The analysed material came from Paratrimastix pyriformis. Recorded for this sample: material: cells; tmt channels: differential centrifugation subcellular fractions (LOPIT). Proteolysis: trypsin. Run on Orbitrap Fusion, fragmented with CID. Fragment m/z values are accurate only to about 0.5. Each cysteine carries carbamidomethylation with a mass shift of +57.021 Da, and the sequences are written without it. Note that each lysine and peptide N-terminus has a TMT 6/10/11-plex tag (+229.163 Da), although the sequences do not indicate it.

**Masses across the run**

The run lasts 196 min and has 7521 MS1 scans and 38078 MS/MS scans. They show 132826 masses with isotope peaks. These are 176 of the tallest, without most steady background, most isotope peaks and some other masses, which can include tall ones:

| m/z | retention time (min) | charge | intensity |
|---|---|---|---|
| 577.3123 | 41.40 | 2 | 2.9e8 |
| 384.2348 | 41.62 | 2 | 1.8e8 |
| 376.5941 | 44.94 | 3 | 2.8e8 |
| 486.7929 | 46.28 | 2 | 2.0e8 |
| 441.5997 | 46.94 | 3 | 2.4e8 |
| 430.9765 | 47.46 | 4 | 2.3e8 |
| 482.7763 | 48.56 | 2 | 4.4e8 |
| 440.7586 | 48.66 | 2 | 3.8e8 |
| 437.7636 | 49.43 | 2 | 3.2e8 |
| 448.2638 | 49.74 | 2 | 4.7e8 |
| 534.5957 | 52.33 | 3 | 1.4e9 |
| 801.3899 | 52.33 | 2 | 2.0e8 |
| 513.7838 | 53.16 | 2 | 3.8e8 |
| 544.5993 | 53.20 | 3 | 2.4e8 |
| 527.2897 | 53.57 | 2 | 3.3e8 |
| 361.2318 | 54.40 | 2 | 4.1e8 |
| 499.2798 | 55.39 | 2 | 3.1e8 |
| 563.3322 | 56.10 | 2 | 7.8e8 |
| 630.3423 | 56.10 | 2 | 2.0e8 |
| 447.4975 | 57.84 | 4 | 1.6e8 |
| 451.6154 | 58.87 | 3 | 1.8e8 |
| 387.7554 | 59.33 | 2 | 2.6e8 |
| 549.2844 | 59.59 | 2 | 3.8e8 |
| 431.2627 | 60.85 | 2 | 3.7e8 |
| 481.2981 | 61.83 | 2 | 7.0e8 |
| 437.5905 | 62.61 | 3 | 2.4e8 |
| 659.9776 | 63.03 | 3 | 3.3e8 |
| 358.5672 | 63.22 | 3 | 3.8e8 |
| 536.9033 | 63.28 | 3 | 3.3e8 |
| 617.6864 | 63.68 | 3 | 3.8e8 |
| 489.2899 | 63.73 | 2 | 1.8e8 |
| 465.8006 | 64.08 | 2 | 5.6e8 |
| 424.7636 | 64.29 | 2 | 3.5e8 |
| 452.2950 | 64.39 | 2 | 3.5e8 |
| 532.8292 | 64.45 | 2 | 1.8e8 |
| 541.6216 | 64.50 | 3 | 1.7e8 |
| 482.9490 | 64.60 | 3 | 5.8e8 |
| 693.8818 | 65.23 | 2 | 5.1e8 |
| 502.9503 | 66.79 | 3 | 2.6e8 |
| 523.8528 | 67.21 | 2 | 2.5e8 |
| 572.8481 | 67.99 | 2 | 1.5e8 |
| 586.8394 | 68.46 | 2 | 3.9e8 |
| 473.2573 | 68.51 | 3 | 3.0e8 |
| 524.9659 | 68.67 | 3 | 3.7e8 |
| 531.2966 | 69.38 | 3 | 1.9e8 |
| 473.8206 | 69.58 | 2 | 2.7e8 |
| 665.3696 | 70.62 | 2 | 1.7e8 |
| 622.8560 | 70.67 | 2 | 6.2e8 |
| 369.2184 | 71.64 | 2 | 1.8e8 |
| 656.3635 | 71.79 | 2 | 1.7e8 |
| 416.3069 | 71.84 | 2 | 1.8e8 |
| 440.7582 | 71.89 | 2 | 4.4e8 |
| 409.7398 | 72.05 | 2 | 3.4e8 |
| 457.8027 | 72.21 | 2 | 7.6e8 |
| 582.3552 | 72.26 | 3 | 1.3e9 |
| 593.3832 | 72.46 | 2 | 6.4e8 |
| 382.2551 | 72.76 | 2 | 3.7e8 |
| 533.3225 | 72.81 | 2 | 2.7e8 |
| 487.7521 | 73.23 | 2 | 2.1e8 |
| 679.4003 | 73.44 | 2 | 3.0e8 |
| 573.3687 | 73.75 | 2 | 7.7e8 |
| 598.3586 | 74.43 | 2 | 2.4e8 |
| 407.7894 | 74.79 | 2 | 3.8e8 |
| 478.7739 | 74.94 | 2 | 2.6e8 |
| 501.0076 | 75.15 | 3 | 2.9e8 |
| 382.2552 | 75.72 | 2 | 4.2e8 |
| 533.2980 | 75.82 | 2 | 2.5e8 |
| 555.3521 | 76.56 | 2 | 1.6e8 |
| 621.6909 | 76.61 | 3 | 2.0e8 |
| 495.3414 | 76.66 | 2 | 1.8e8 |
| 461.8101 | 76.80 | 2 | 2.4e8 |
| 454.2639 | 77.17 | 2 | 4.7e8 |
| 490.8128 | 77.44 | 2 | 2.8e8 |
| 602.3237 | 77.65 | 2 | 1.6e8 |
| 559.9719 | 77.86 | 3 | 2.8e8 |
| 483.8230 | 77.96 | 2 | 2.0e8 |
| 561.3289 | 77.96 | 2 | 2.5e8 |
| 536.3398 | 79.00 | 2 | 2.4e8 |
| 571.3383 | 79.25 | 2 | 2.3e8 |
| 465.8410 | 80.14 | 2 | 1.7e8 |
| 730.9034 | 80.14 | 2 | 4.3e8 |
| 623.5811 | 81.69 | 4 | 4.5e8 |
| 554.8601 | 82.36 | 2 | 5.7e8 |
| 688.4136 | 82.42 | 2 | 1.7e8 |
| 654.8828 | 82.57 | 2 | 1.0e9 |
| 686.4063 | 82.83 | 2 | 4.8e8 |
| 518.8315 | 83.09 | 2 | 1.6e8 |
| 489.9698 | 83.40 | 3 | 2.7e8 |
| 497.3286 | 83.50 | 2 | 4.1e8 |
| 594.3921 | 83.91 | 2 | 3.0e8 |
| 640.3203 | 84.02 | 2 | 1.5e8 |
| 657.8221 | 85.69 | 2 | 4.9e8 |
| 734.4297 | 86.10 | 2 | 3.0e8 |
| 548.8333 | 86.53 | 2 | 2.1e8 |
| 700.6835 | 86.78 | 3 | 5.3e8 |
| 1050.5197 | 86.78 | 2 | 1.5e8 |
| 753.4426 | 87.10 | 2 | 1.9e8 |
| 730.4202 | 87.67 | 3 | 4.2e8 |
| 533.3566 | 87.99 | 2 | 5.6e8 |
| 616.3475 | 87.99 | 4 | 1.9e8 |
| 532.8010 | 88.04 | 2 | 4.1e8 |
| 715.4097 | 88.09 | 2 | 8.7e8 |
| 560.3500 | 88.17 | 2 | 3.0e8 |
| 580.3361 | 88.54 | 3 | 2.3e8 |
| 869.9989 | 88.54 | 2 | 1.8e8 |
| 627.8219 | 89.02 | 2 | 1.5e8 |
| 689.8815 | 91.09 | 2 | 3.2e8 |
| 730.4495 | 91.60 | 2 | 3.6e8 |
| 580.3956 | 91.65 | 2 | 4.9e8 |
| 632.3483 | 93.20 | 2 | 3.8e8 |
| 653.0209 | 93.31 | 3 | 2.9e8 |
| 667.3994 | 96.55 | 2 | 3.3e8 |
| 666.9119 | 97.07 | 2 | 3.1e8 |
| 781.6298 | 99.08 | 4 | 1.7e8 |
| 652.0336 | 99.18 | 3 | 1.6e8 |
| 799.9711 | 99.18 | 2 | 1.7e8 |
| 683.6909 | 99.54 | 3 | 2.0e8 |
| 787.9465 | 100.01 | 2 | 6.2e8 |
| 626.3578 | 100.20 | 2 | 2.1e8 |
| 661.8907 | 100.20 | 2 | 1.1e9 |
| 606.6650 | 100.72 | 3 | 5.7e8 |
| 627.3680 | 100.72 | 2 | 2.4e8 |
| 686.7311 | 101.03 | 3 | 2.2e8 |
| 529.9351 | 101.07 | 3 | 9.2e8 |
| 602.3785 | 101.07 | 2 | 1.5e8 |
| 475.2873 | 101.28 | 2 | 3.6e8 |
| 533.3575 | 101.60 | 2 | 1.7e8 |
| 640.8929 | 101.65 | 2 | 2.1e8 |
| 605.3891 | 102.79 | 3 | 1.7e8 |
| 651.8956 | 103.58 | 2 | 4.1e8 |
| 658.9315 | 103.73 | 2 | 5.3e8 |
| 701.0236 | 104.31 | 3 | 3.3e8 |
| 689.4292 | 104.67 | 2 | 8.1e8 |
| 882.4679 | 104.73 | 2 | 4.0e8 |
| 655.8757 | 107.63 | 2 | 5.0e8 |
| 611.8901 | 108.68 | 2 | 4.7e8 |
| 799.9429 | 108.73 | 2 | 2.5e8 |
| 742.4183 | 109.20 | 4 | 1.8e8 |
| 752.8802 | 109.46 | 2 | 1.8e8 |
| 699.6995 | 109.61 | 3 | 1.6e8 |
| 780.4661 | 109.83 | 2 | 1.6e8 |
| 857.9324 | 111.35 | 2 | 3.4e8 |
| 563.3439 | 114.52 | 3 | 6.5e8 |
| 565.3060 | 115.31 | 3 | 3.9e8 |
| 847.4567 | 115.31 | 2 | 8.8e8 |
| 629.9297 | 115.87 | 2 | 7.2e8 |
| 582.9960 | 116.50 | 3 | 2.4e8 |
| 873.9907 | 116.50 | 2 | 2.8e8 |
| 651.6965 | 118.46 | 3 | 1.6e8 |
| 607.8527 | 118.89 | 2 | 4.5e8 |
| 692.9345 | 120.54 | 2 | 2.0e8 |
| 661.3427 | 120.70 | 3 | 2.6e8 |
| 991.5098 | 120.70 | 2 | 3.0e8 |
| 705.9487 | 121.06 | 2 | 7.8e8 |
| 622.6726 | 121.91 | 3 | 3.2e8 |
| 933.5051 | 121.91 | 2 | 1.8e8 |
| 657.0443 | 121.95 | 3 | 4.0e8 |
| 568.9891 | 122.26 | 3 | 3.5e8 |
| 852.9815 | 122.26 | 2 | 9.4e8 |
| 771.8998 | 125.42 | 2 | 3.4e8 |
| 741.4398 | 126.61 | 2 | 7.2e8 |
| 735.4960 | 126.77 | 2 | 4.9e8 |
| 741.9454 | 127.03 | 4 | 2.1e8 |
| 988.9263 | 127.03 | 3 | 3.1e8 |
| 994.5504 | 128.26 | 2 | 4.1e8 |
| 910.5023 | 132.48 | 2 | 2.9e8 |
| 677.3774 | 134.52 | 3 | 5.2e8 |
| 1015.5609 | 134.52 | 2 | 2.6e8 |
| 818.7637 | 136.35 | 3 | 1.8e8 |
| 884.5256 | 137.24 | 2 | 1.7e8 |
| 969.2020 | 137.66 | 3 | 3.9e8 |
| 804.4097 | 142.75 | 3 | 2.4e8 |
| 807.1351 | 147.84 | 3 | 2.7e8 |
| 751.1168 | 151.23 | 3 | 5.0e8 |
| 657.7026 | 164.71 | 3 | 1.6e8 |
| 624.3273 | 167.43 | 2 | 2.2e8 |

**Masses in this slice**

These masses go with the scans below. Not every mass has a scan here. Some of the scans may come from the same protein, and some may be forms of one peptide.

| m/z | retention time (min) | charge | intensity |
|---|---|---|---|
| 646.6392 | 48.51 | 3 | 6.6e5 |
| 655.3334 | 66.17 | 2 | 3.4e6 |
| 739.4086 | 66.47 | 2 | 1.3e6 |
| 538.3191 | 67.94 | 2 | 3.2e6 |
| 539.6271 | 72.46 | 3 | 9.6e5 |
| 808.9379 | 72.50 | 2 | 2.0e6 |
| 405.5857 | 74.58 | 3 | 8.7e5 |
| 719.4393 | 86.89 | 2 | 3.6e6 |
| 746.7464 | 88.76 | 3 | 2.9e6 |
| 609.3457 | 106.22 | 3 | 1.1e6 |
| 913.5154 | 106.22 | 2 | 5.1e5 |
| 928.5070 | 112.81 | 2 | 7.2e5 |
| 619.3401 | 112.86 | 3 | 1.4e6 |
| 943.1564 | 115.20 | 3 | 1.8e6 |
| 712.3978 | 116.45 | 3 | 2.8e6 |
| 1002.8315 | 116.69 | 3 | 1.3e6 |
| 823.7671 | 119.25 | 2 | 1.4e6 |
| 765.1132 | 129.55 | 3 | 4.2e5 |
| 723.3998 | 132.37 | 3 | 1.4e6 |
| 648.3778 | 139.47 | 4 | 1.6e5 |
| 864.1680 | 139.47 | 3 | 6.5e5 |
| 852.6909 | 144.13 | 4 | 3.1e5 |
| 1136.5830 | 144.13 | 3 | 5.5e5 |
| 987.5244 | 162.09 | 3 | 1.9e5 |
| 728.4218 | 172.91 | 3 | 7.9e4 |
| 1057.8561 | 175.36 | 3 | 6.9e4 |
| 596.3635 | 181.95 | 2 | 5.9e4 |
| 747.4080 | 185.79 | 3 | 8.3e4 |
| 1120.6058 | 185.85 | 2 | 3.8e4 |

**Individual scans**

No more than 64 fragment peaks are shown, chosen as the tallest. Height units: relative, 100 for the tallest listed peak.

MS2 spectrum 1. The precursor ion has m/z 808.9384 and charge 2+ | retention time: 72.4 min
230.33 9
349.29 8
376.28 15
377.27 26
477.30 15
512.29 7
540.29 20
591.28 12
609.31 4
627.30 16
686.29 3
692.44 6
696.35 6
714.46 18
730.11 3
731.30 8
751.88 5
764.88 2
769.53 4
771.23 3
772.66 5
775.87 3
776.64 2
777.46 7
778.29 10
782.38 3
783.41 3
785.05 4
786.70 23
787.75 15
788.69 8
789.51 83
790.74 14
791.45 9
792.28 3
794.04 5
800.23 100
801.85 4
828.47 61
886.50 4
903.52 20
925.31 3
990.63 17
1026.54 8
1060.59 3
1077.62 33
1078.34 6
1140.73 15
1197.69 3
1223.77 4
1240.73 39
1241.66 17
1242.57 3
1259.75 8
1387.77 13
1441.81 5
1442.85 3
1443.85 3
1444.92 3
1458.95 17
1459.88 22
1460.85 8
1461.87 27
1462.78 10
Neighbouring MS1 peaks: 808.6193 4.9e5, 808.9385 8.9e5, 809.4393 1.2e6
Annotation: y_1 (376.28); y_2 (477.30); y_3 (591.28); y_4 (692.44); y_5 (789.51); y_6 (903.52); y_7 (990.63); y_8 (1077.62); y_9 (1240.73); b_1 (377.27); b_2 (540.29); b_3 (627.30); b_4 (714.46); b_5 (828.47); b_7 (1026.54); b_8 (1140.73); b_9 (1241.66); y_6-17 (886.50); y_8-17 (1060.59); b_3-18 (609.31); b_4-18 (696.35); a_1 (349.29); a_2 (512.29); precursor-18^2 (800.23); b_9 M+1 (1242.57)
Rank 1: FYSSNPTNTK
Reliability: firm
Source protein: Outer membrane protein (PAPYR_5865, A0ABQ8UGU1)

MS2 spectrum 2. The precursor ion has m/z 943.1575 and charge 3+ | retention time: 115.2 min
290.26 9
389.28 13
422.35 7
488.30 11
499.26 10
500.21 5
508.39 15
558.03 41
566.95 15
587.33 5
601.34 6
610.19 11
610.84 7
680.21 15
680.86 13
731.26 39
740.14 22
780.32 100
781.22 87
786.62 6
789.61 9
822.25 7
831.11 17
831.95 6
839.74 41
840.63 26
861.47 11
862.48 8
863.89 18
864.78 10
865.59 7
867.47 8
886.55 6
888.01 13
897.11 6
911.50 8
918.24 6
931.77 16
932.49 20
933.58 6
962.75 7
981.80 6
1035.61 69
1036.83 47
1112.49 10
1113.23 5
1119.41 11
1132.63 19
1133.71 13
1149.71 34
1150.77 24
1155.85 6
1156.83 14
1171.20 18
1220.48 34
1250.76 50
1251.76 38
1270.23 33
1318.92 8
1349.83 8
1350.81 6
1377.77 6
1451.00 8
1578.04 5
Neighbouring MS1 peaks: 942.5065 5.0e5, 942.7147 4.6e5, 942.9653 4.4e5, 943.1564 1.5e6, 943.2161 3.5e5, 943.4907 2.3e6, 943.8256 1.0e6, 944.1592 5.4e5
Annotation: y_2 (290.26); y_3 (389.28); y_4 (488.30); y_5 (587.33); y_9 (1035.61); y_10 (1149.71); y_11 (1250.76); y_12 (1349.83); b_7 (861.47); b_8 (932.49); b_10 (1132.63); b_13 (1377.77); b_14^2 (740.14); b_15 (1578.04); b_15^2 (789.61); b_17^2 (897.11); b_23^2 (1220.48); b_14-18^2 (731.26); b_15-18^2 (780.32); b_16-18^2 (831.11); b_17-18^2 (888.01); b_16^2 or y_16-18^2 (839.74); b_8 M+1 (933.58); b_10 M+1 (1133.71); y_10 M+1 (1150.77); y_11 M+1 (1251.76); y_12 M+1 (1350.81)
Rank 1: DAGTSTVATVSSATVTNPSTYVVVDR
Reliability: good
Source protein: Outer membrane protein (PAPYR_5865, A0ABQ8UGU1)

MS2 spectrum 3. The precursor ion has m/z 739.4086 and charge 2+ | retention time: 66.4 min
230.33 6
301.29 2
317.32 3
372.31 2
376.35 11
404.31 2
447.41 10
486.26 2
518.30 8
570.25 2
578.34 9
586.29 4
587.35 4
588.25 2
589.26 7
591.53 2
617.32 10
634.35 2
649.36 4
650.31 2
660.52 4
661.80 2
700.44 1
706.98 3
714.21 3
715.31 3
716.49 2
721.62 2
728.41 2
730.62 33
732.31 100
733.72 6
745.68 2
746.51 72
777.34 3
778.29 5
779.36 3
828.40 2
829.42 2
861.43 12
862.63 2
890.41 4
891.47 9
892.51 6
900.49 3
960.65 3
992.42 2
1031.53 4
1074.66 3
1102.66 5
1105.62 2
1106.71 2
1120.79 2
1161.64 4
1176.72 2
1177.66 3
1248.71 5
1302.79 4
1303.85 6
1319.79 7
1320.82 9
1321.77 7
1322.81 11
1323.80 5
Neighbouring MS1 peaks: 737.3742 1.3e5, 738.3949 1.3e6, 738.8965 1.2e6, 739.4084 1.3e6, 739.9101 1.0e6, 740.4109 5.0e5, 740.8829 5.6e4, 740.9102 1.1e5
Annotation: y_1 (376.35); y_2 (447.41); y_3 (578.34); y_4 (649.36); y_5 (746.51); y_6 (861.43); y_7 (960.65); y_9 (1161.64); b_1 (317.32); b_2 (404.31); b_3 (518.30); b_4 (617.32); b_5 (732.31); b_6 (829.42); b_7 (900.49); b_8 (1031.53); b_9 (1102.66); precursor-18^2 (730.62); y_4 M+1 (650.31)
Rank 1: SSNVDPAMAK
Reliability: firm
Source protein: Outer membrane protein (PAPYR_5865, A0ABQ8UGU1)

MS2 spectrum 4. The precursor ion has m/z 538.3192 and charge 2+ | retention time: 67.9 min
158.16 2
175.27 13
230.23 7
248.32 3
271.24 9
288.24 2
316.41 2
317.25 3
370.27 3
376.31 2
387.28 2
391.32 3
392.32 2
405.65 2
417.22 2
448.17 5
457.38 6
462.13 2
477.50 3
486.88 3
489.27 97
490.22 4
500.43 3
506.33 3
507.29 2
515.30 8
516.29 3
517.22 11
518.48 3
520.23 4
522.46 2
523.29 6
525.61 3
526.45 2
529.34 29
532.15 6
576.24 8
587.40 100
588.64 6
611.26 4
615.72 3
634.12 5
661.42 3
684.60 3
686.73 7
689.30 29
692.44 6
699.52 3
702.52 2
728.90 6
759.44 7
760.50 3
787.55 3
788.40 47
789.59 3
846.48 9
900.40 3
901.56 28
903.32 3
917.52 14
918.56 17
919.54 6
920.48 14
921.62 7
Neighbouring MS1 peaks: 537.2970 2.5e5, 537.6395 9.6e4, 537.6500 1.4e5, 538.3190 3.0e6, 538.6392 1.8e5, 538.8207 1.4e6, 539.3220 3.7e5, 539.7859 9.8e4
Annotation: y_1 (175.27); y_2 (288.24); y_3 (387.28); y_4 (500.43); y_5 (587.40); y_7 (759.44); b_1 (317.25); b_3 (489.27); b_4 (576.24); b_5 (689.30); b_6 (788.40); b_7 (901.56); y_1-17 (158.16); y_2-17 (271.24); y_3-17 (370.27); a_5 (661.42); precursor-18^2 (529.34); b_3 M+1 (490.22); b_6 M+1 (789.59)
Rank 1: SGDSLVLR
Reliability: firm
Source protein: Outer membrane protein (PAPYR_5865, A0ABQ8UGU1)

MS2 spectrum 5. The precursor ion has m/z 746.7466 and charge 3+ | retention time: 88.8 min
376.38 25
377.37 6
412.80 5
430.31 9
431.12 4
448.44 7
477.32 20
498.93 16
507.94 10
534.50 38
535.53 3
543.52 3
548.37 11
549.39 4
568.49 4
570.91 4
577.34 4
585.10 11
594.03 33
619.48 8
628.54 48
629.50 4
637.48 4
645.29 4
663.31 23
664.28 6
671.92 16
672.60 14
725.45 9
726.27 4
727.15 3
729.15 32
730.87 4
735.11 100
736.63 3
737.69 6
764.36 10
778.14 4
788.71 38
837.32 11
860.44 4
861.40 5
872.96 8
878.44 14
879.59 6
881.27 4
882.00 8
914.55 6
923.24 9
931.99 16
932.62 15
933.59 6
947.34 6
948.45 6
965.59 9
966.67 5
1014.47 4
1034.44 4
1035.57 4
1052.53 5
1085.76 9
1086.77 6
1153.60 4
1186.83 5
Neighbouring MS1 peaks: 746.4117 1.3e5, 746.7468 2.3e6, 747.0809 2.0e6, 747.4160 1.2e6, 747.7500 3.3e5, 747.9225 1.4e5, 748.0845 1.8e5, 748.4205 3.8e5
Annotation: y_1 (376.38); y_2 (477.32); y_3 (548.37); y_5 (764.36); y_6 (878.44); y_7 (965.59); y_8 (1052.53); y_9 (1153.60); y_9^2 (577.34); b_2 (430.31); b_8 (1014.47); b_8^2 (507.94); b_9 (1085.76); b_9^2 (543.52); b_10 (1186.83); b_10^2 (594.03); b_11^2 (637.48); b_14^2 (788.71); b_17^2 (931.99); y_6-18 (860.44); b_9-18^2 (534.50); b_10-18^2 (585.10); b_12-18^2 (671.92); b_13-18^2 (729.15); b_17-18^2 (923.24); b_4 or b_11-18^2 (628.54); y_4 or y_11^2 (663.31); y_1 M+1 (377.37); b_2 M+1 (431.12); y_3 M+1 (549.39); y_6 M+1 (879.59); y_7 M+1 (966.67); b_9 M+1 (1086.77)
Rank 1: TVPTLTATATSSNTDATK
Reliability: firm
Source protein: Outer membrane protein (PAPYR_5865, A0ABQ8UGU1)

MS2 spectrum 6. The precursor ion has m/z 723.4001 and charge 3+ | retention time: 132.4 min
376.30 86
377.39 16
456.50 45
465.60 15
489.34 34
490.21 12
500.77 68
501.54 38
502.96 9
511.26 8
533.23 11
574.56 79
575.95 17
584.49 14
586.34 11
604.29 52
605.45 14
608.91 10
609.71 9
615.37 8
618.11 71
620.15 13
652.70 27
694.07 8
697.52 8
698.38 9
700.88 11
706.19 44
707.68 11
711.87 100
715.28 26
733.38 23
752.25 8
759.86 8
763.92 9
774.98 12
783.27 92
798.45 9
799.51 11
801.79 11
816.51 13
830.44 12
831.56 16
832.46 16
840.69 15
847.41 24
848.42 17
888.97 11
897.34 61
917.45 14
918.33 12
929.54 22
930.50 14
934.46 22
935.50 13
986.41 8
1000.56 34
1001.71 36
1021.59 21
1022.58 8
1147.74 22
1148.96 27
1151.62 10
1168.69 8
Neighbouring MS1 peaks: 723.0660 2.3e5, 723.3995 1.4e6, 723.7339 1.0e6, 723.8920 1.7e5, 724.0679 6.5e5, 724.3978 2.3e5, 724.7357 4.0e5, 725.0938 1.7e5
Annotation: y_1 (376.30); y_2 (489.34); y_3 (604.29); y_4 (733.38); y_5 (847.41); y_6 (934.46); y_7 (1021.59); y_7^2 (511.26); y_8 (1168.69); b_6 (816.51); b_7 (929.54); b_8 (1000.56); b_8^2 (500.77); b_9 (1147.74); b_9^2 (574.56); b_10^2 (618.11); b_13^2 (783.27); b_14^2 (840.69); b_15^2 (897.34); y_3-18 (586.34); y_5-17 (830.44); y_6-17 (917.45); b_5-18 (697.52); b_6-18 (798.45); b_10-18^2 (608.91); b_14-18^2 (831.56); y_1 M+1 (377.39); y_2 M+1 (490.21); y_3 M+1 (605.45); b_7 M+1 (930.50); y_6 M+1 (935.50); y_7 M+1 (1022.58)
Rank 1: VGDTLTLAFSSNEDLK
Reliability: firm
Source protein: Outer membrane protein (PAPYR_5865, A0ABQ8UGU1)

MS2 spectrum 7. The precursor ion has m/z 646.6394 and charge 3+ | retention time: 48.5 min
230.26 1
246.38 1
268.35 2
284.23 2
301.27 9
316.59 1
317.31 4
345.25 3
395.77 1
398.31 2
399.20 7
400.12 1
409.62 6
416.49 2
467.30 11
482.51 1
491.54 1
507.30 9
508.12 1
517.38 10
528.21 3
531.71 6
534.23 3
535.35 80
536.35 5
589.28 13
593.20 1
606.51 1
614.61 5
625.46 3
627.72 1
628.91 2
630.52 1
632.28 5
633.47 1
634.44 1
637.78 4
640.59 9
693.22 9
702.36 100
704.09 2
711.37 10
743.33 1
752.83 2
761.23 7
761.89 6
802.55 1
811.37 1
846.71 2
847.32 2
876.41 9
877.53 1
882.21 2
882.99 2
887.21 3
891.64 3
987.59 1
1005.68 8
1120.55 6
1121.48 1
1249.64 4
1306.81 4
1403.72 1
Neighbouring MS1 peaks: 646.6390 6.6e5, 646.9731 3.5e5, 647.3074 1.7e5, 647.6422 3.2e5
Annotation: y_3 (317.31); y_5 (517.38); y_8 (876.41); y_9 (1005.68); y_10 (1120.55); y_11 (1249.64); y_11^2 (625.46); y_13^2 (702.36); b_1 (301.27); b_3 (535.35); b_5^2 (345.25); b_7^2 (467.30); b_8^2 (531.71); b_9^2 (589.28); b_11^2 (711.37); y_4-17 (399.20); y_13-18^2 (693.22); b_12-18^2 (752.83); a_3 (507.30); precursor-18^3 (640.59); y_4-17 M+1 (400.12); b_3 M+1 (536.35); y_8 M+1 (877.53); y_10 M+1 (1121.48)
Rank 1: APHPGEDEDEDTVAAR
Reliability: firm
Source protein: RNA polymerase II-associated protein 1 (PAPYR_1749, A0ABQ8UR95)

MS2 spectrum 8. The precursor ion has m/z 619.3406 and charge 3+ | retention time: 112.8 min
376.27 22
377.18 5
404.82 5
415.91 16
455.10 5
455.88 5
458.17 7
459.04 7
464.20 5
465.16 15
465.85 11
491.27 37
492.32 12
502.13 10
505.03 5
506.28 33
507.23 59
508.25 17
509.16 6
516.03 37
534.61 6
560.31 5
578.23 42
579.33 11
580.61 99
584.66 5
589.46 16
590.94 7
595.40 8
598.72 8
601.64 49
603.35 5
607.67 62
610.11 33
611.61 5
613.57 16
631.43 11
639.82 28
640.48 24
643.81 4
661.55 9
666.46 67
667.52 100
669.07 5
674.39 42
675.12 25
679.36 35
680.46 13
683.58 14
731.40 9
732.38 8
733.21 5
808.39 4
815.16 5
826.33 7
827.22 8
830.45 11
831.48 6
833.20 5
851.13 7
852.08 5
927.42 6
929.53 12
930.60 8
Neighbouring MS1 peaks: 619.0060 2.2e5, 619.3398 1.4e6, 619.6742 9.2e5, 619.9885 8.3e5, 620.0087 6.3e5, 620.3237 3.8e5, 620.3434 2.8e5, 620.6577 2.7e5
Annotation: y_1 (376.27); y_2 (491.27); y_3 (578.23); y_4 (679.36); y_5 (826.33); y_6 (927.42); y_6^2 (464.20); b_5 (731.40); b_6 (830.45); b_6^2 (415.91); b_7 (929.53); b_7^2 (465.16); b_8^2 (516.03); b_9^2 (589.46); b_10^2 (639.82); b_11^2 (683.58); y_3-18 (560.31); y_5-18 (808.39); b_11-18^2 (674.39); precursor-18^3 (613.57); y_1 M+1 (377.18); y_2 M+1 (492.32); y_3 M+1 (579.33); y_4 M+1 (680.46); b_6 M+1 (831.48); b_7 M+1 (930.60)
Rank 1: DADTVVVTFTSDK
Reliability: firm
Source protein: Outer membrane protein (PAPYR_5865, A0ABQ8UGU1)

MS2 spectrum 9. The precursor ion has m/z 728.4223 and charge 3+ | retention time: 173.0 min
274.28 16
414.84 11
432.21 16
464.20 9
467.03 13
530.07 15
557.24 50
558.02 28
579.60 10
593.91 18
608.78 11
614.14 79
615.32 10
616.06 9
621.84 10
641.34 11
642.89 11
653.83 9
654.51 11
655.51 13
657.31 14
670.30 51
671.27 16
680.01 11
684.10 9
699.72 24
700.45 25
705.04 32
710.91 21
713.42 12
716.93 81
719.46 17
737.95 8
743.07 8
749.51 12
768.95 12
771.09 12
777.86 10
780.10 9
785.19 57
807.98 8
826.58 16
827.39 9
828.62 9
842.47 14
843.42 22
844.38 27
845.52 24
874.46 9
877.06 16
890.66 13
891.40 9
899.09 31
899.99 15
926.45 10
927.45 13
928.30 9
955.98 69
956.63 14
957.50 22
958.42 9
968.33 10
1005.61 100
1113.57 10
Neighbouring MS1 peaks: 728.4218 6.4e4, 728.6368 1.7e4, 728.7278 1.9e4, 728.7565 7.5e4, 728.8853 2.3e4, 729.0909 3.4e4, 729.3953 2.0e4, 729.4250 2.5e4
Annotation: y_2 (274.28); y_7 (844.38); y_8 (957.50); b_5 (828.62); b_6 (927.45); b_8 (1113.57); b_8^2 (557.24); b_9^2 (614.14); b_10^2 (670.30); b_12^2 (785.19); b_13^2 (842.47); b_14^2 (899.09); b_15^2 (955.98); b_6 M+1 (928.30); y_8 M+1 (958.42)
Rank 1: IQEDLVEGLLQTDLLVR
Reliability: firm
Source protein: RNA polymerase II-associated protein 1 (PAPYR_1749, A0ABQ8UR95)

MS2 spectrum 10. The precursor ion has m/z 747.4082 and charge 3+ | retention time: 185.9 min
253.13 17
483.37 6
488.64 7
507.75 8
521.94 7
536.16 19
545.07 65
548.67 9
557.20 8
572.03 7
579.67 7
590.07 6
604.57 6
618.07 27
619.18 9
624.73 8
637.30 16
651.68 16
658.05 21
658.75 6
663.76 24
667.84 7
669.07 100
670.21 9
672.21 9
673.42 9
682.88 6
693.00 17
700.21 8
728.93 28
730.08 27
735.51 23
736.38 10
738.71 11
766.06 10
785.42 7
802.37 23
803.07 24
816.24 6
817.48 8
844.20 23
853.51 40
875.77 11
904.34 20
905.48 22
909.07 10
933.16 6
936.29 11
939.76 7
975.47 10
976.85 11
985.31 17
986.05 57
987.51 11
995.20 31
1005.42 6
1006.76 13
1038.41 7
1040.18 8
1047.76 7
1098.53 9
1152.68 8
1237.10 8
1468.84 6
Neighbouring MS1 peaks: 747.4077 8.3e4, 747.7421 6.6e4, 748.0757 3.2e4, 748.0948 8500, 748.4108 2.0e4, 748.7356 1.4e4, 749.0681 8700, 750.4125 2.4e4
Annotation: y_2 (253.13); y_5 (536.16); y_6 (637.30); y_9 (904.34); y_10 (1005.42); y_11 (1152.68); b_7 (975.47); b_8^2 (545.07); b_10^2 (669.07); b_13^2 (802.37); b_18^2 (1038.41); b_14-18^2 or b_6-18 (844.20)
Rank 1: FTASEPLLFTPAVTPSVSF
Reliability: good
Source protein: Outer membrane protein (PAPYR_5865, A0ABQ8UGU1)

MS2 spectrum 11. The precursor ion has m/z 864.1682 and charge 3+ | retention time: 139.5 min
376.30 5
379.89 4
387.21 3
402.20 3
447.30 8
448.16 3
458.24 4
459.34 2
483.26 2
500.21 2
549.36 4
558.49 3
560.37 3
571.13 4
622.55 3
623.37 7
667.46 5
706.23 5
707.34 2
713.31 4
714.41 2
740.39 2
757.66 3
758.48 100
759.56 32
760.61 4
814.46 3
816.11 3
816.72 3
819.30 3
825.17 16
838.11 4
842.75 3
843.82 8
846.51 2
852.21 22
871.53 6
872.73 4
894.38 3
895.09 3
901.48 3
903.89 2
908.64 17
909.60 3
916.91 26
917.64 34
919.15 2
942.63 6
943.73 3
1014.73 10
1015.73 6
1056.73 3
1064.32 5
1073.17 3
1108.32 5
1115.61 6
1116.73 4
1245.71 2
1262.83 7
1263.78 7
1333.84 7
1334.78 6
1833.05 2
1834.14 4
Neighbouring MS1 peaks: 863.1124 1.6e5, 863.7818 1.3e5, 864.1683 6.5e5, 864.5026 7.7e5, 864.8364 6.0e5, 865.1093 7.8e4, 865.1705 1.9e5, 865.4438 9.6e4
Annotation: y_1 (376.30); y_2 (447.30); y_3 (560.37); y_5 (758.48); y_5^2 (379.89); y_6 (871.53); y_7 (942.63); y_8 (1056.73); b_2 (402.20); b_5 (713.31); b_6 (814.46); b_7 (901.48); b_8 (1014.73); b_9 (1115.61); b_10 (1262.83); b_11 (1333.84); b_11^2 (667.46); b_14^2 (825.17); b_16 (1833.05); b_16^2 (916.91); b_20^2 (1108.32); b_14-18^2 (816.11); y_2 M+1 (448.16); b_5 M+1 (714.41); y_5 M+1 (759.56); y_6 M+1 (872.73); y_7 M+1 (943.73); b_8 M+1 (1015.73); b_9 M+1 (1116.73); b_10 M+1 (1263.78); b_11 M+1 (1334.78)
Rank 1: TAPTLTSITFASNNAIPTLAK
Reliability: firm
Source protein: Outer membrane protein (PAPYR_5865, A0ABQ8UGU1)

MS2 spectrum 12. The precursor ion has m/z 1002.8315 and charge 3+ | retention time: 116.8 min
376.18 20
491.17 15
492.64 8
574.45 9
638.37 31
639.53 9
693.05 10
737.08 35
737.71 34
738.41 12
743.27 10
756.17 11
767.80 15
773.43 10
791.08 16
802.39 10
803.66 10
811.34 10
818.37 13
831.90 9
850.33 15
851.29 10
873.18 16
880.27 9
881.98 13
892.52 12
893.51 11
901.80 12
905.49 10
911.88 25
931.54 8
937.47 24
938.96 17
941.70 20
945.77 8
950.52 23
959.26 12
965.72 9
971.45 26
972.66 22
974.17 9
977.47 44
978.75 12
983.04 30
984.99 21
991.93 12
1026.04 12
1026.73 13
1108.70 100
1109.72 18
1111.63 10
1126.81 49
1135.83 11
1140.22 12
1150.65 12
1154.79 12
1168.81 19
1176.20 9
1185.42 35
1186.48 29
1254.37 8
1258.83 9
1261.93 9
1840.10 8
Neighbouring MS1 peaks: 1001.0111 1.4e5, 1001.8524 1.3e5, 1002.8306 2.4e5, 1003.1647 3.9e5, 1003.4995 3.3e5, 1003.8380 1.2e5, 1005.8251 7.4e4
Annotation: y_1 (376.18); y_2 (491.17); y_3 (638.37); y_4 (737.08); y_6 (937.47); y_8 (1111.63); y_9 (1168.81); y_16^2 (901.80); b_8 (977.47); b_9 (1108.70); b_19^2 (991.93); b_22^2 (1135.83); b_23^2 (1185.42); b_24^2 (1258.83); y_16-18^2 (892.52); b_19-18^2 (983.04); b_22-18^2 (1126.81); b_23-18^2 (1176.20); y_5 or a_7 (850.33); y_21^2 or y_9-18 (1150.65); y_3 M+1 (639.53); b_9 M+1 (1109.72)
Rank 1: GYDAAGNVMPSESGATTGSSSIVFDK
Reliability: firm
Source protein: Outer membrane protein (PAPYR_5865, A0ABQ8UGU1)

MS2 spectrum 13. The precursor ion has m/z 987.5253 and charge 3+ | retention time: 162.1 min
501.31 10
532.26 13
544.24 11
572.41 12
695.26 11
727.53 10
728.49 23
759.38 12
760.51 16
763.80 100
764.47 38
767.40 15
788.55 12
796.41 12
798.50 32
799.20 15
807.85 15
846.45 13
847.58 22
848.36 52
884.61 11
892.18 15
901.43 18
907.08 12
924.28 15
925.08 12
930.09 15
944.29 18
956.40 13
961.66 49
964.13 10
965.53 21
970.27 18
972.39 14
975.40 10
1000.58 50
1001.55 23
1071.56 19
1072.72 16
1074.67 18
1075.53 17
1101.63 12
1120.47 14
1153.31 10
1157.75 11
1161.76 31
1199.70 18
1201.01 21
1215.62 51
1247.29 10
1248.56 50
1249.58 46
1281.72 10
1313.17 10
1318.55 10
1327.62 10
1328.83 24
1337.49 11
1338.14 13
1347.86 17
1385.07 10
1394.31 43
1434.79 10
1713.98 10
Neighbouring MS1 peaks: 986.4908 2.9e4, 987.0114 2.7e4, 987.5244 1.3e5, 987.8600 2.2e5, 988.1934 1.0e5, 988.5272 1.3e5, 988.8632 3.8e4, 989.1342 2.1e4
Annotation: y_4 (532.26); y_6 (759.38); y_7 (846.45); y_8 (961.66); y_9 (1074.67); y_10 (1161.76); y_11 (1248.56); y_12 (1347.86); y_13 (1434.79); y_25^2 (1338.14); b_4 (572.41); b_6 (788.55); b_7 (901.43); b_9 (1071.56); b_10 (1199.70); b_11 (1327.62); b_13^2 (763.80); b_14^2 (807.85); b_17^2 (944.29); b_20^2 (1101.63); b_14-18^2 (798.50); b_15-18^2 (848.36); b_8 or b_18^2 (1000.58); b_9 M+1 (1072.72); y_11 M+1 (1249.58)
Rank 1: GDAVSELVAQQQASVSSLDSNLMLLR
Reliability: firm
Source protein: RNA polymerase II-associated protein 1 (PAPYR_1749, A0ABQ8UR95)

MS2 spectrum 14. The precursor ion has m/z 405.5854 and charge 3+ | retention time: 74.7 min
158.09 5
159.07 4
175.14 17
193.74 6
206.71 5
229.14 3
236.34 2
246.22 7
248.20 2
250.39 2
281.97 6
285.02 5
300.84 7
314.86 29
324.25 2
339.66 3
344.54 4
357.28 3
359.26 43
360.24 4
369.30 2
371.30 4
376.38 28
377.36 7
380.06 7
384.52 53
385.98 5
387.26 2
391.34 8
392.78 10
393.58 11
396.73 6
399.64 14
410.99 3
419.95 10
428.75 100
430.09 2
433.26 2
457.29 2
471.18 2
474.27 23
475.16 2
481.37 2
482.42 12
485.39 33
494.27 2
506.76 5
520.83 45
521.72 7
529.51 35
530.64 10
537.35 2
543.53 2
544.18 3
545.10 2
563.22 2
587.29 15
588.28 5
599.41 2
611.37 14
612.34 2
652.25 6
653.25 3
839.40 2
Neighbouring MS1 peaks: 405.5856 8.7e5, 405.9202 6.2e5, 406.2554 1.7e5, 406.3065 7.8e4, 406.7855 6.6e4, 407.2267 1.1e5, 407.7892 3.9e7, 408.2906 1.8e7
Annotation: y_1 (175.14); y_2 (246.22); y_3 (359.26); b_5^2 (428.75); b_6^2 (485.39); b_7^2 (520.83); y_1-17 (158.09); y_2-17 (229.14); b_2-18 (481.37); b_2-17 (482.42); b_5-18^2 (419.95); precursor-18^3 (399.64); y_3 M+1 (360.24)
Rank 1: IRDELLAR
Reliability: good
Source protein: Outer membrane protein (PAPYR_5865, A0ABQ8UGU1)

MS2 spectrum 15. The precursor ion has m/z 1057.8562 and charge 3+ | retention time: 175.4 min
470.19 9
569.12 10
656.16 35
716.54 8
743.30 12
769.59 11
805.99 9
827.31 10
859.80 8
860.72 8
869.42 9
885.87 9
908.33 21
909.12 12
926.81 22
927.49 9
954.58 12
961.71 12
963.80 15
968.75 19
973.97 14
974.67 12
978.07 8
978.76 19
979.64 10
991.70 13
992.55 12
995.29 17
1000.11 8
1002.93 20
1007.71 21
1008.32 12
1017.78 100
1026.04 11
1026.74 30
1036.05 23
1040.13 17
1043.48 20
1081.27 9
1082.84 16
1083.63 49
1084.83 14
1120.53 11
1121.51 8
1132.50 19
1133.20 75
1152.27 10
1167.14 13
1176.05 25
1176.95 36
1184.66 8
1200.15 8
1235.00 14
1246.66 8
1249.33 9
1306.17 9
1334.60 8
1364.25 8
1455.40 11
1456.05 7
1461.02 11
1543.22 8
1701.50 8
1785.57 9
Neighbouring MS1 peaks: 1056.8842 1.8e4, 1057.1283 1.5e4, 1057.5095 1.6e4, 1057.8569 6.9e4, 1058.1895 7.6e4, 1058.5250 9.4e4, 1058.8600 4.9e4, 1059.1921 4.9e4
Annotation: y_9 (908.33); y_10 (1007.71); y_11 (1120.53); b_4 (716.54); b_15^2 (926.81); b_17^2 (1026.74); b_19^2 (1132.50); b_10-18 (1184.66); b_17-18^2 (1017.78); b_20-18^2 (1167.14); y_11 M+1 (1121.51)
Rank 1: NCIVSGGPSTWTAQYTVLVSDPEGAVSF
Reliability: tentative
Source protein: Outer membrane protein (PAPYR_5865, A0ABQ8UGU1), if the peptide is right

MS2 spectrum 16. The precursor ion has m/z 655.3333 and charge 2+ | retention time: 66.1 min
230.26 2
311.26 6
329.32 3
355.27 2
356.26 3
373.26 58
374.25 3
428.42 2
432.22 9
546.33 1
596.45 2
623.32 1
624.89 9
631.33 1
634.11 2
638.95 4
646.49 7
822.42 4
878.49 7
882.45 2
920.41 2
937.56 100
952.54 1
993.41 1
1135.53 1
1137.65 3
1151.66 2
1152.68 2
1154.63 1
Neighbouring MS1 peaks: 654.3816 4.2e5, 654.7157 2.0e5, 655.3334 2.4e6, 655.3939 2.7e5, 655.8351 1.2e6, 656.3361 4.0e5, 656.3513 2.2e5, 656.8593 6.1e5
Annotation: y_3 (373.26); y_7 (878.49); b_2 (432.22); b_3 (546.33); b_5 (822.42); b_6 (937.56); y_3-18 (355.27); y_3-17 (356.26); precursor-18^2 (646.49); y_3 M+1 (374.25)
Rank 1: SDNLYDPTR
Reliability: firm
Source protein: Outer membrane protein (PAPYR_5865, A0ABQ8UGU1)

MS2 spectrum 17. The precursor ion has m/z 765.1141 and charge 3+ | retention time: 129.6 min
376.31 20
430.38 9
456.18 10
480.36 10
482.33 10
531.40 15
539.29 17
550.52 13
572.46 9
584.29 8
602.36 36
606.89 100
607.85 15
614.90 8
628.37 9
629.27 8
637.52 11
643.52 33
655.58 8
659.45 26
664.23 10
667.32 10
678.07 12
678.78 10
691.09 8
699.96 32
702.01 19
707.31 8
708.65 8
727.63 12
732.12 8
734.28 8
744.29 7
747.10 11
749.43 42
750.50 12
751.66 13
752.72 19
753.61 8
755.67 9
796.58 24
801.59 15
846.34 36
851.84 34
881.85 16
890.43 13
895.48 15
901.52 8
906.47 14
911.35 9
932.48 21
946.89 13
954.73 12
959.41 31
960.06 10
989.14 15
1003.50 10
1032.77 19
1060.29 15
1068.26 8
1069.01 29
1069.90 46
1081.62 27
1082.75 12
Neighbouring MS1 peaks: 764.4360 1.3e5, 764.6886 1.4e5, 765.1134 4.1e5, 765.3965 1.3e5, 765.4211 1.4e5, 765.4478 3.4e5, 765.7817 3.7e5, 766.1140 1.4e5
Annotation: y_4 (482.33); y_6 (751.66); y_9^2 (550.52); y_10^2 (606.89); y_13^2 (749.43); y_15^2 (846.34); y_17^2 (932.48); y_18^2 (989.14); b_2 (430.38); b_3 (531.40); b_4 (602.36); b_6 (796.58); b_9 (1081.62); b_15^2 (906.47); b_18^2 (1060.29); b_9 M+1 (1082.75)
Rank 1: SLTAPPLGDIQGYLRPLPR
Reliability: firm
Source protein: RNA polymerase II-associated protein 1 (PAPYR_1749, A0ABQ8UR95)

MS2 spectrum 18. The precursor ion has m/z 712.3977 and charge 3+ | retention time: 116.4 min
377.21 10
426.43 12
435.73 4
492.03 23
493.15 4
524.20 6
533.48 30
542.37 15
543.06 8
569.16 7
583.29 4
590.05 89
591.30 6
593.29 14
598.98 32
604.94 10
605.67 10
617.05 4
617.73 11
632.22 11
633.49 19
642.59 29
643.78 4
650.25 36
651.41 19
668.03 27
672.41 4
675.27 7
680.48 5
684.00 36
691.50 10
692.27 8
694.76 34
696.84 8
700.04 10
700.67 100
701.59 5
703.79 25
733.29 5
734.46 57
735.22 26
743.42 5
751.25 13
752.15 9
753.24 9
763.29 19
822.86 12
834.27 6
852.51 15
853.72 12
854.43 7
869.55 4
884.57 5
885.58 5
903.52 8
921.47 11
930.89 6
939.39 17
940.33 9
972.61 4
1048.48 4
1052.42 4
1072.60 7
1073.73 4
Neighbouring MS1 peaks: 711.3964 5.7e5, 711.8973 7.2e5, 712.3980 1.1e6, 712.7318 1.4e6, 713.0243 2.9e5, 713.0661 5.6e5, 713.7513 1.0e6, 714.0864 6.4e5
Annotation: y_3 (377.21); y_5 (593.29); y_6 (650.25); y_7 (751.25); y_8 (852.51); y_9 (939.39); y_10 (1052.42); b_7 (869.55); b_9^2 (542.37); b_10^2 (598.98); b_11^2 (642.59); b_13^2 (743.42); b_15^2 (822.86); y_6-18 (632.22); y_7-18 (733.29); y_8-18 (834.27); b_9-18^2 (533.48); b_10-18^2 (590.05); b_12-18^2 (684.00); b_13-18^2 (734.46); y_4 or b_8^2 (492.03); b_11-18^2 or y_12^2 (633.49); b_17-18^2 or y_9-18 (921.47); y_6 M+1 (651.41); y_9 M+1 (940.33)
Rank 1: VAPTLSAITISTTGTDTTR
Reliability: firm
Source protein: Outer membrane protein (PAPYR_5865, A0ABQ8UGU1)

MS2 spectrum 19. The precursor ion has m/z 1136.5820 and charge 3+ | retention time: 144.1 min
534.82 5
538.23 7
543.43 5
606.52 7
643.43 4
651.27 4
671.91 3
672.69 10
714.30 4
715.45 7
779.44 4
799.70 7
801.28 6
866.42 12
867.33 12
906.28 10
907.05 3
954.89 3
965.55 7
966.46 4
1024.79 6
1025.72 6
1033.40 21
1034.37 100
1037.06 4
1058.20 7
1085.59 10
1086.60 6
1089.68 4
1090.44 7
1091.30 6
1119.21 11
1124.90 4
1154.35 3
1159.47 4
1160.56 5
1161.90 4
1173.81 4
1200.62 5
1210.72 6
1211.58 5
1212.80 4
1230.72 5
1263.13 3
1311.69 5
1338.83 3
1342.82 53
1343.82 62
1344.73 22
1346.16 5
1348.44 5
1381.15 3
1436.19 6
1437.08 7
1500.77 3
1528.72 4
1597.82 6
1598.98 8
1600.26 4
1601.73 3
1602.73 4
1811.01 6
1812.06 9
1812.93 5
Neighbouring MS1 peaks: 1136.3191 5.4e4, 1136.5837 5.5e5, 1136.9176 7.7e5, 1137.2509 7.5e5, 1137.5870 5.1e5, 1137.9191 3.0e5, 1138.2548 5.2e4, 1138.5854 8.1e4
Annotation: y_4 (538.23); y_5 (651.27); y_6 (779.44); y_7 (866.42); y_8 (965.55); y_11 (1210.72); y_12 (1311.69); y_17 (1811.01); y_17^2 (906.28); y_20^2 (1033.40); b_4 (643.43); b_5 (714.30); b_9 (1085.59); b_12 (1342.82); b_15 (1597.82); y_8 M+1 (966.46); b_9 M+1 (1086.60)
Rank 1: ANDLAGNSISGLPGTPITTSTGGMVSQITFDR
Reliability: good
Source protein: Outer membrane protein (PAPYR_5865, A0ABQ8UGU1)

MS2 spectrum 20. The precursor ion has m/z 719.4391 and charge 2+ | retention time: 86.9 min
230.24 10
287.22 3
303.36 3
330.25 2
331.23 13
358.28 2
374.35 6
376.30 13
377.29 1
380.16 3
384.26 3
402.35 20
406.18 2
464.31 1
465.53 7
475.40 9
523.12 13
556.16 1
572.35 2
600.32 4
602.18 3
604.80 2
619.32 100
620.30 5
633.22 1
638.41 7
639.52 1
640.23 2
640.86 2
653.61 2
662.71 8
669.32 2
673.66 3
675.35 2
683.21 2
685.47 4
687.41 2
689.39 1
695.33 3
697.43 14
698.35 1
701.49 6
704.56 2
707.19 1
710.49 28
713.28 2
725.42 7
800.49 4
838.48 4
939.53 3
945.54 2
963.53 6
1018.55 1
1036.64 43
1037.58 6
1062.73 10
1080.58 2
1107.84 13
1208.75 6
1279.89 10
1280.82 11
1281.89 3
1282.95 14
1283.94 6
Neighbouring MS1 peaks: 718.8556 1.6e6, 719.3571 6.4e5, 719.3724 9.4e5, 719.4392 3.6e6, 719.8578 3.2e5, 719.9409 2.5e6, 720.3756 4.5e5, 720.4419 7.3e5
Annotation: y_1 (376.30); y_2 (475.40); y_3 (638.41); y_4 (725.42); y_5 (838.48); y_6 (939.53); y_7 (1036.64); y_8 (1107.84); b_1 (331.23); b_2 (402.35); b_4 (600.32); b_6 (800.49); b_7 (963.53); b_8 (1062.73); y_1-18 (358.28); b_2-18 (384.26); b_7-18 (945.54); a_1 (303.36); a_2 (374.35); a_5 (685.47); precursor-18^2 (710.49); y_1 M+1 (377.29); y_3 M+1 (639.52); y_7 M+1 (1037.58)
Rank 1: TAPTLSYVK
Reliability: firm
Source protein: Outer membrane protein (PAPYR_5865, A0ABQ8UGU1)

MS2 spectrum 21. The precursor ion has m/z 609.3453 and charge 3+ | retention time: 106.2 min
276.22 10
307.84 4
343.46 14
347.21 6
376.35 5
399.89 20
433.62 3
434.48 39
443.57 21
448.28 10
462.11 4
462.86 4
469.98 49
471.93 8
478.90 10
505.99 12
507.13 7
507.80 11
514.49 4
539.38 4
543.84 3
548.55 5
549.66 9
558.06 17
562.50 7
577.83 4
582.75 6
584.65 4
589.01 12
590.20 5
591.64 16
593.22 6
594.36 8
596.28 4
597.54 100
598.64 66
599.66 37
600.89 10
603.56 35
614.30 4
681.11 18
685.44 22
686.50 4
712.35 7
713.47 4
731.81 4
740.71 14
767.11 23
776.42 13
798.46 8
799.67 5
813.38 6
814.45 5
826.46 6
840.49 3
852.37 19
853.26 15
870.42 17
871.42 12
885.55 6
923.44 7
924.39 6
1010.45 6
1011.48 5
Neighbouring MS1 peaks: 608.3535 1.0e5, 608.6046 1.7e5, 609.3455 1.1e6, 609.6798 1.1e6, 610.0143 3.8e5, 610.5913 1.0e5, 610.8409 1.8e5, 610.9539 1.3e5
Annotation: y_2 (276.22); y_3 (347.21); y_4 (448.28); y_6 (712.35); y_7 (813.38); y_8 (870.42); b_5 (685.44); b_6 (798.46); b_6^2 (399.89); b_7 (885.55); b_8^2 (478.90); b_9^2 (507.80); b_10^2 (558.06); b_13^2 (740.71); b_14^2 (776.42); b_15^2 (826.46); y_5-17 (594.36); y_9-18 (923.44); y_10-18^2 (505.99); b_8-18^2 (469.98); b_12-18^2 (681.11); b_14-18^2 (767.11); b_5^2 or b_1 (343.46); precursor-18^3 (603.56); b_5 M+1 (686.50); y_6 M+1 (713.47); y_8 M+1 (871.42)
Rank 1: LATVALSAGTTYTATR
Reliability: firm
Source protein: Outer membrane protein (PAPYR_5865, A0ABQ8UGU1)

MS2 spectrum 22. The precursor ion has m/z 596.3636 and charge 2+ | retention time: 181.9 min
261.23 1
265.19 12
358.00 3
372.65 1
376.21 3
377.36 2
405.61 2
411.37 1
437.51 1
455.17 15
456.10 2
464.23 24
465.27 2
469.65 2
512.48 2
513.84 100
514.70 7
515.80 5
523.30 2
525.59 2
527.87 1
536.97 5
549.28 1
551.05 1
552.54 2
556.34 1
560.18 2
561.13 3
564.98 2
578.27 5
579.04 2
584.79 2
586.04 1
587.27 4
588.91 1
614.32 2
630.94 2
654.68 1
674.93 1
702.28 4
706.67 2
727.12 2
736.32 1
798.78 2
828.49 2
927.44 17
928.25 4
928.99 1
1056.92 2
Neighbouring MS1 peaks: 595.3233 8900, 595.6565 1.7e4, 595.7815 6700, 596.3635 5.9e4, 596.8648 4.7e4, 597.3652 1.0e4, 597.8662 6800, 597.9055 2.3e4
Annotation: y_2 (265.19); y_5 (578.27); b_7 (927.44); precursor-18^2 (587.27); b_7 M+1 (928.25)
Rank 1: LGDVLTVVF
Reliability: fair
Source protein: Outer membrane protein (PAPYR_5865, A0ABQ8UGU1), if the peptide is right

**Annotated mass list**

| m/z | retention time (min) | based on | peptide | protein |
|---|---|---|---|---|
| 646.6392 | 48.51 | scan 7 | APHPGEDEDEDTVAAR | RNA polymerase II-associated protein 1 (A0ABQ8UR95) |
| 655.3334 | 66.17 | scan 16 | SDNLYDPTR | Outer membrane protein (A0ABQ8UGU1) |
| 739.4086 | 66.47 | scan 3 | SSNVDPAMAK | Outer membrane protein (A0ABQ8UGU1) |
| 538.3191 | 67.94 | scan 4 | SGDSLVLR | Outer membrane protein (A0ABQ8UGU1) |
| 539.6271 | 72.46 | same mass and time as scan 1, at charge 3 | FYSSNPTNTK | Outer membrane protein (A0ABQ8UGU1) |
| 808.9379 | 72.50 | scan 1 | FYSSNPTNTK | Outer membrane protein (A0ABQ8UGU1) |
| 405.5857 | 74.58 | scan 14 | IRDELLAR | Outer membrane protein (A0ABQ8UGU1) |
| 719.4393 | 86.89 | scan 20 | TAPTLSYVK | Outer membrane protein (A0ABQ8UGU1) |
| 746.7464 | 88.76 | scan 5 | TVPTLTATATSSNTDATK | Outer membrane protein (A0ABQ8UGU1) |
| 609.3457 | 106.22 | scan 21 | LATVALSAGTTYTATR | Outer membrane protein (A0ABQ8UGU1) |
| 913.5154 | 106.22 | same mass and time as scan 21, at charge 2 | LATVALSAGTTYTATR | Outer membrane protein (A0ABQ8UGU1) |
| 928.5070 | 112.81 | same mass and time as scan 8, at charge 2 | DADTVVVTFTSDK | Outer membrane protein (A0ABQ8UGU1) |
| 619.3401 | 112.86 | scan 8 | DADTVVVTFTSDK | Outer membrane protein (A0ABQ8UGU1) |
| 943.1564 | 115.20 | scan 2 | DAGTSTVATVSSATVTNPSTYVVVDR | Outer membrane protein (A0ABQ8UGU1) |
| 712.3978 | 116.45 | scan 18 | VAPTLSAITISTTGTDTTR | Outer membrane protein (A0ABQ8UGU1) |
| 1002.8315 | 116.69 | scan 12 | GYDAAGNVMPSESGATTGSSSIVFDK | Outer membrane protein (A0ABQ8UGU1) |
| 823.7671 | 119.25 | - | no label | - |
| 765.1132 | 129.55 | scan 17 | SLTAPPLGDIQGYLRPLPR | RNA polymerase II-associated protein 1 (A0ABQ8UR95) |
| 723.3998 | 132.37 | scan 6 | VGDTLTLAFSSNEDLK | Outer membrane protein (A0ABQ8UGU1) |
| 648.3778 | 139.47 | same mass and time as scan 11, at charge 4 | TAPTLTSITFASNNAIPTLAK | Outer membrane protein (A0ABQ8UGU1) |
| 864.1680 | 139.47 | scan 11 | TAPTLTSITFASNNAIPTLAK | Outer membrane protein (A0ABQ8UGU1) |
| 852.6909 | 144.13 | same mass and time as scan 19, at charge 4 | ANDLAGNSISGLPGTPITTSTGGMVSQITFDR | Outer membrane protein (A0ABQ8UGU1) |
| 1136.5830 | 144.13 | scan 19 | ANDLAGNSISGLPGTPITTSTGGMVSQITFDR | Outer membrane protein (A0ABQ8UGU1) |
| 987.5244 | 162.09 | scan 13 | GDAVSELVAQQQASVSSLDSNLMLLR | RNA polymerase II-associated protein 1 (A0ABQ8UR95) |
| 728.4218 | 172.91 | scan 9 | IQEDLVEGLLQTDLLVR | RNA polymerase II-associated protein 1 (A0ABQ8UR95) |
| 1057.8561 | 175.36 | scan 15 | NCIVSGGPSTWTAQYTVLVSDPEGAVSF (uncertain) | Outer membrane protein (A0ABQ8UGU1), if the peptide is right |
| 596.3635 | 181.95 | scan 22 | LGDVLTVVF (uncertain) | Outer membrane protein (A0ABQ8UGU1), if the peptide is right |
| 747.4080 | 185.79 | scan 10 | FTASEPLLFTPAVTPSVSF | Outer membrane protein (A0ABQ8UGU1) |
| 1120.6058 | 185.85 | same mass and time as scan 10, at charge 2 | FTASEPLLFTPAVTPSVSF | Outer membrane protein (A0ABQ8UGU1) |

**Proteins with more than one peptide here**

- Scans 1, 2, 3, 4, 5, 6, 8, 10, 11, 12, 14, 16, 18, 19, 20 and 21: 16 peptides of Outer membrane protein (PAPYR_5865, A0ABQ8UGU1). These scans cover residues 65-72, 361-386, 4266-4273, 4694-4702, 5270-5288, 5353-5370, 5476-5488, 5503-5518, 5678-5686, 5767-5798, 7270-7288, 7963-7972, 8413-8422, 10641-10656 and 13005-13051 of its 14486 residues. Scans 15 and 22 may belong here too.
- Scans 7, 9, 13 and 17: 4 peptides of RNA polymerase II-associated protein 1 (PAPYR_1749, A0ABQ8UR95). These scans cover residues 402-434, 1054-1079 and 1240-1258 of its 1419 residues.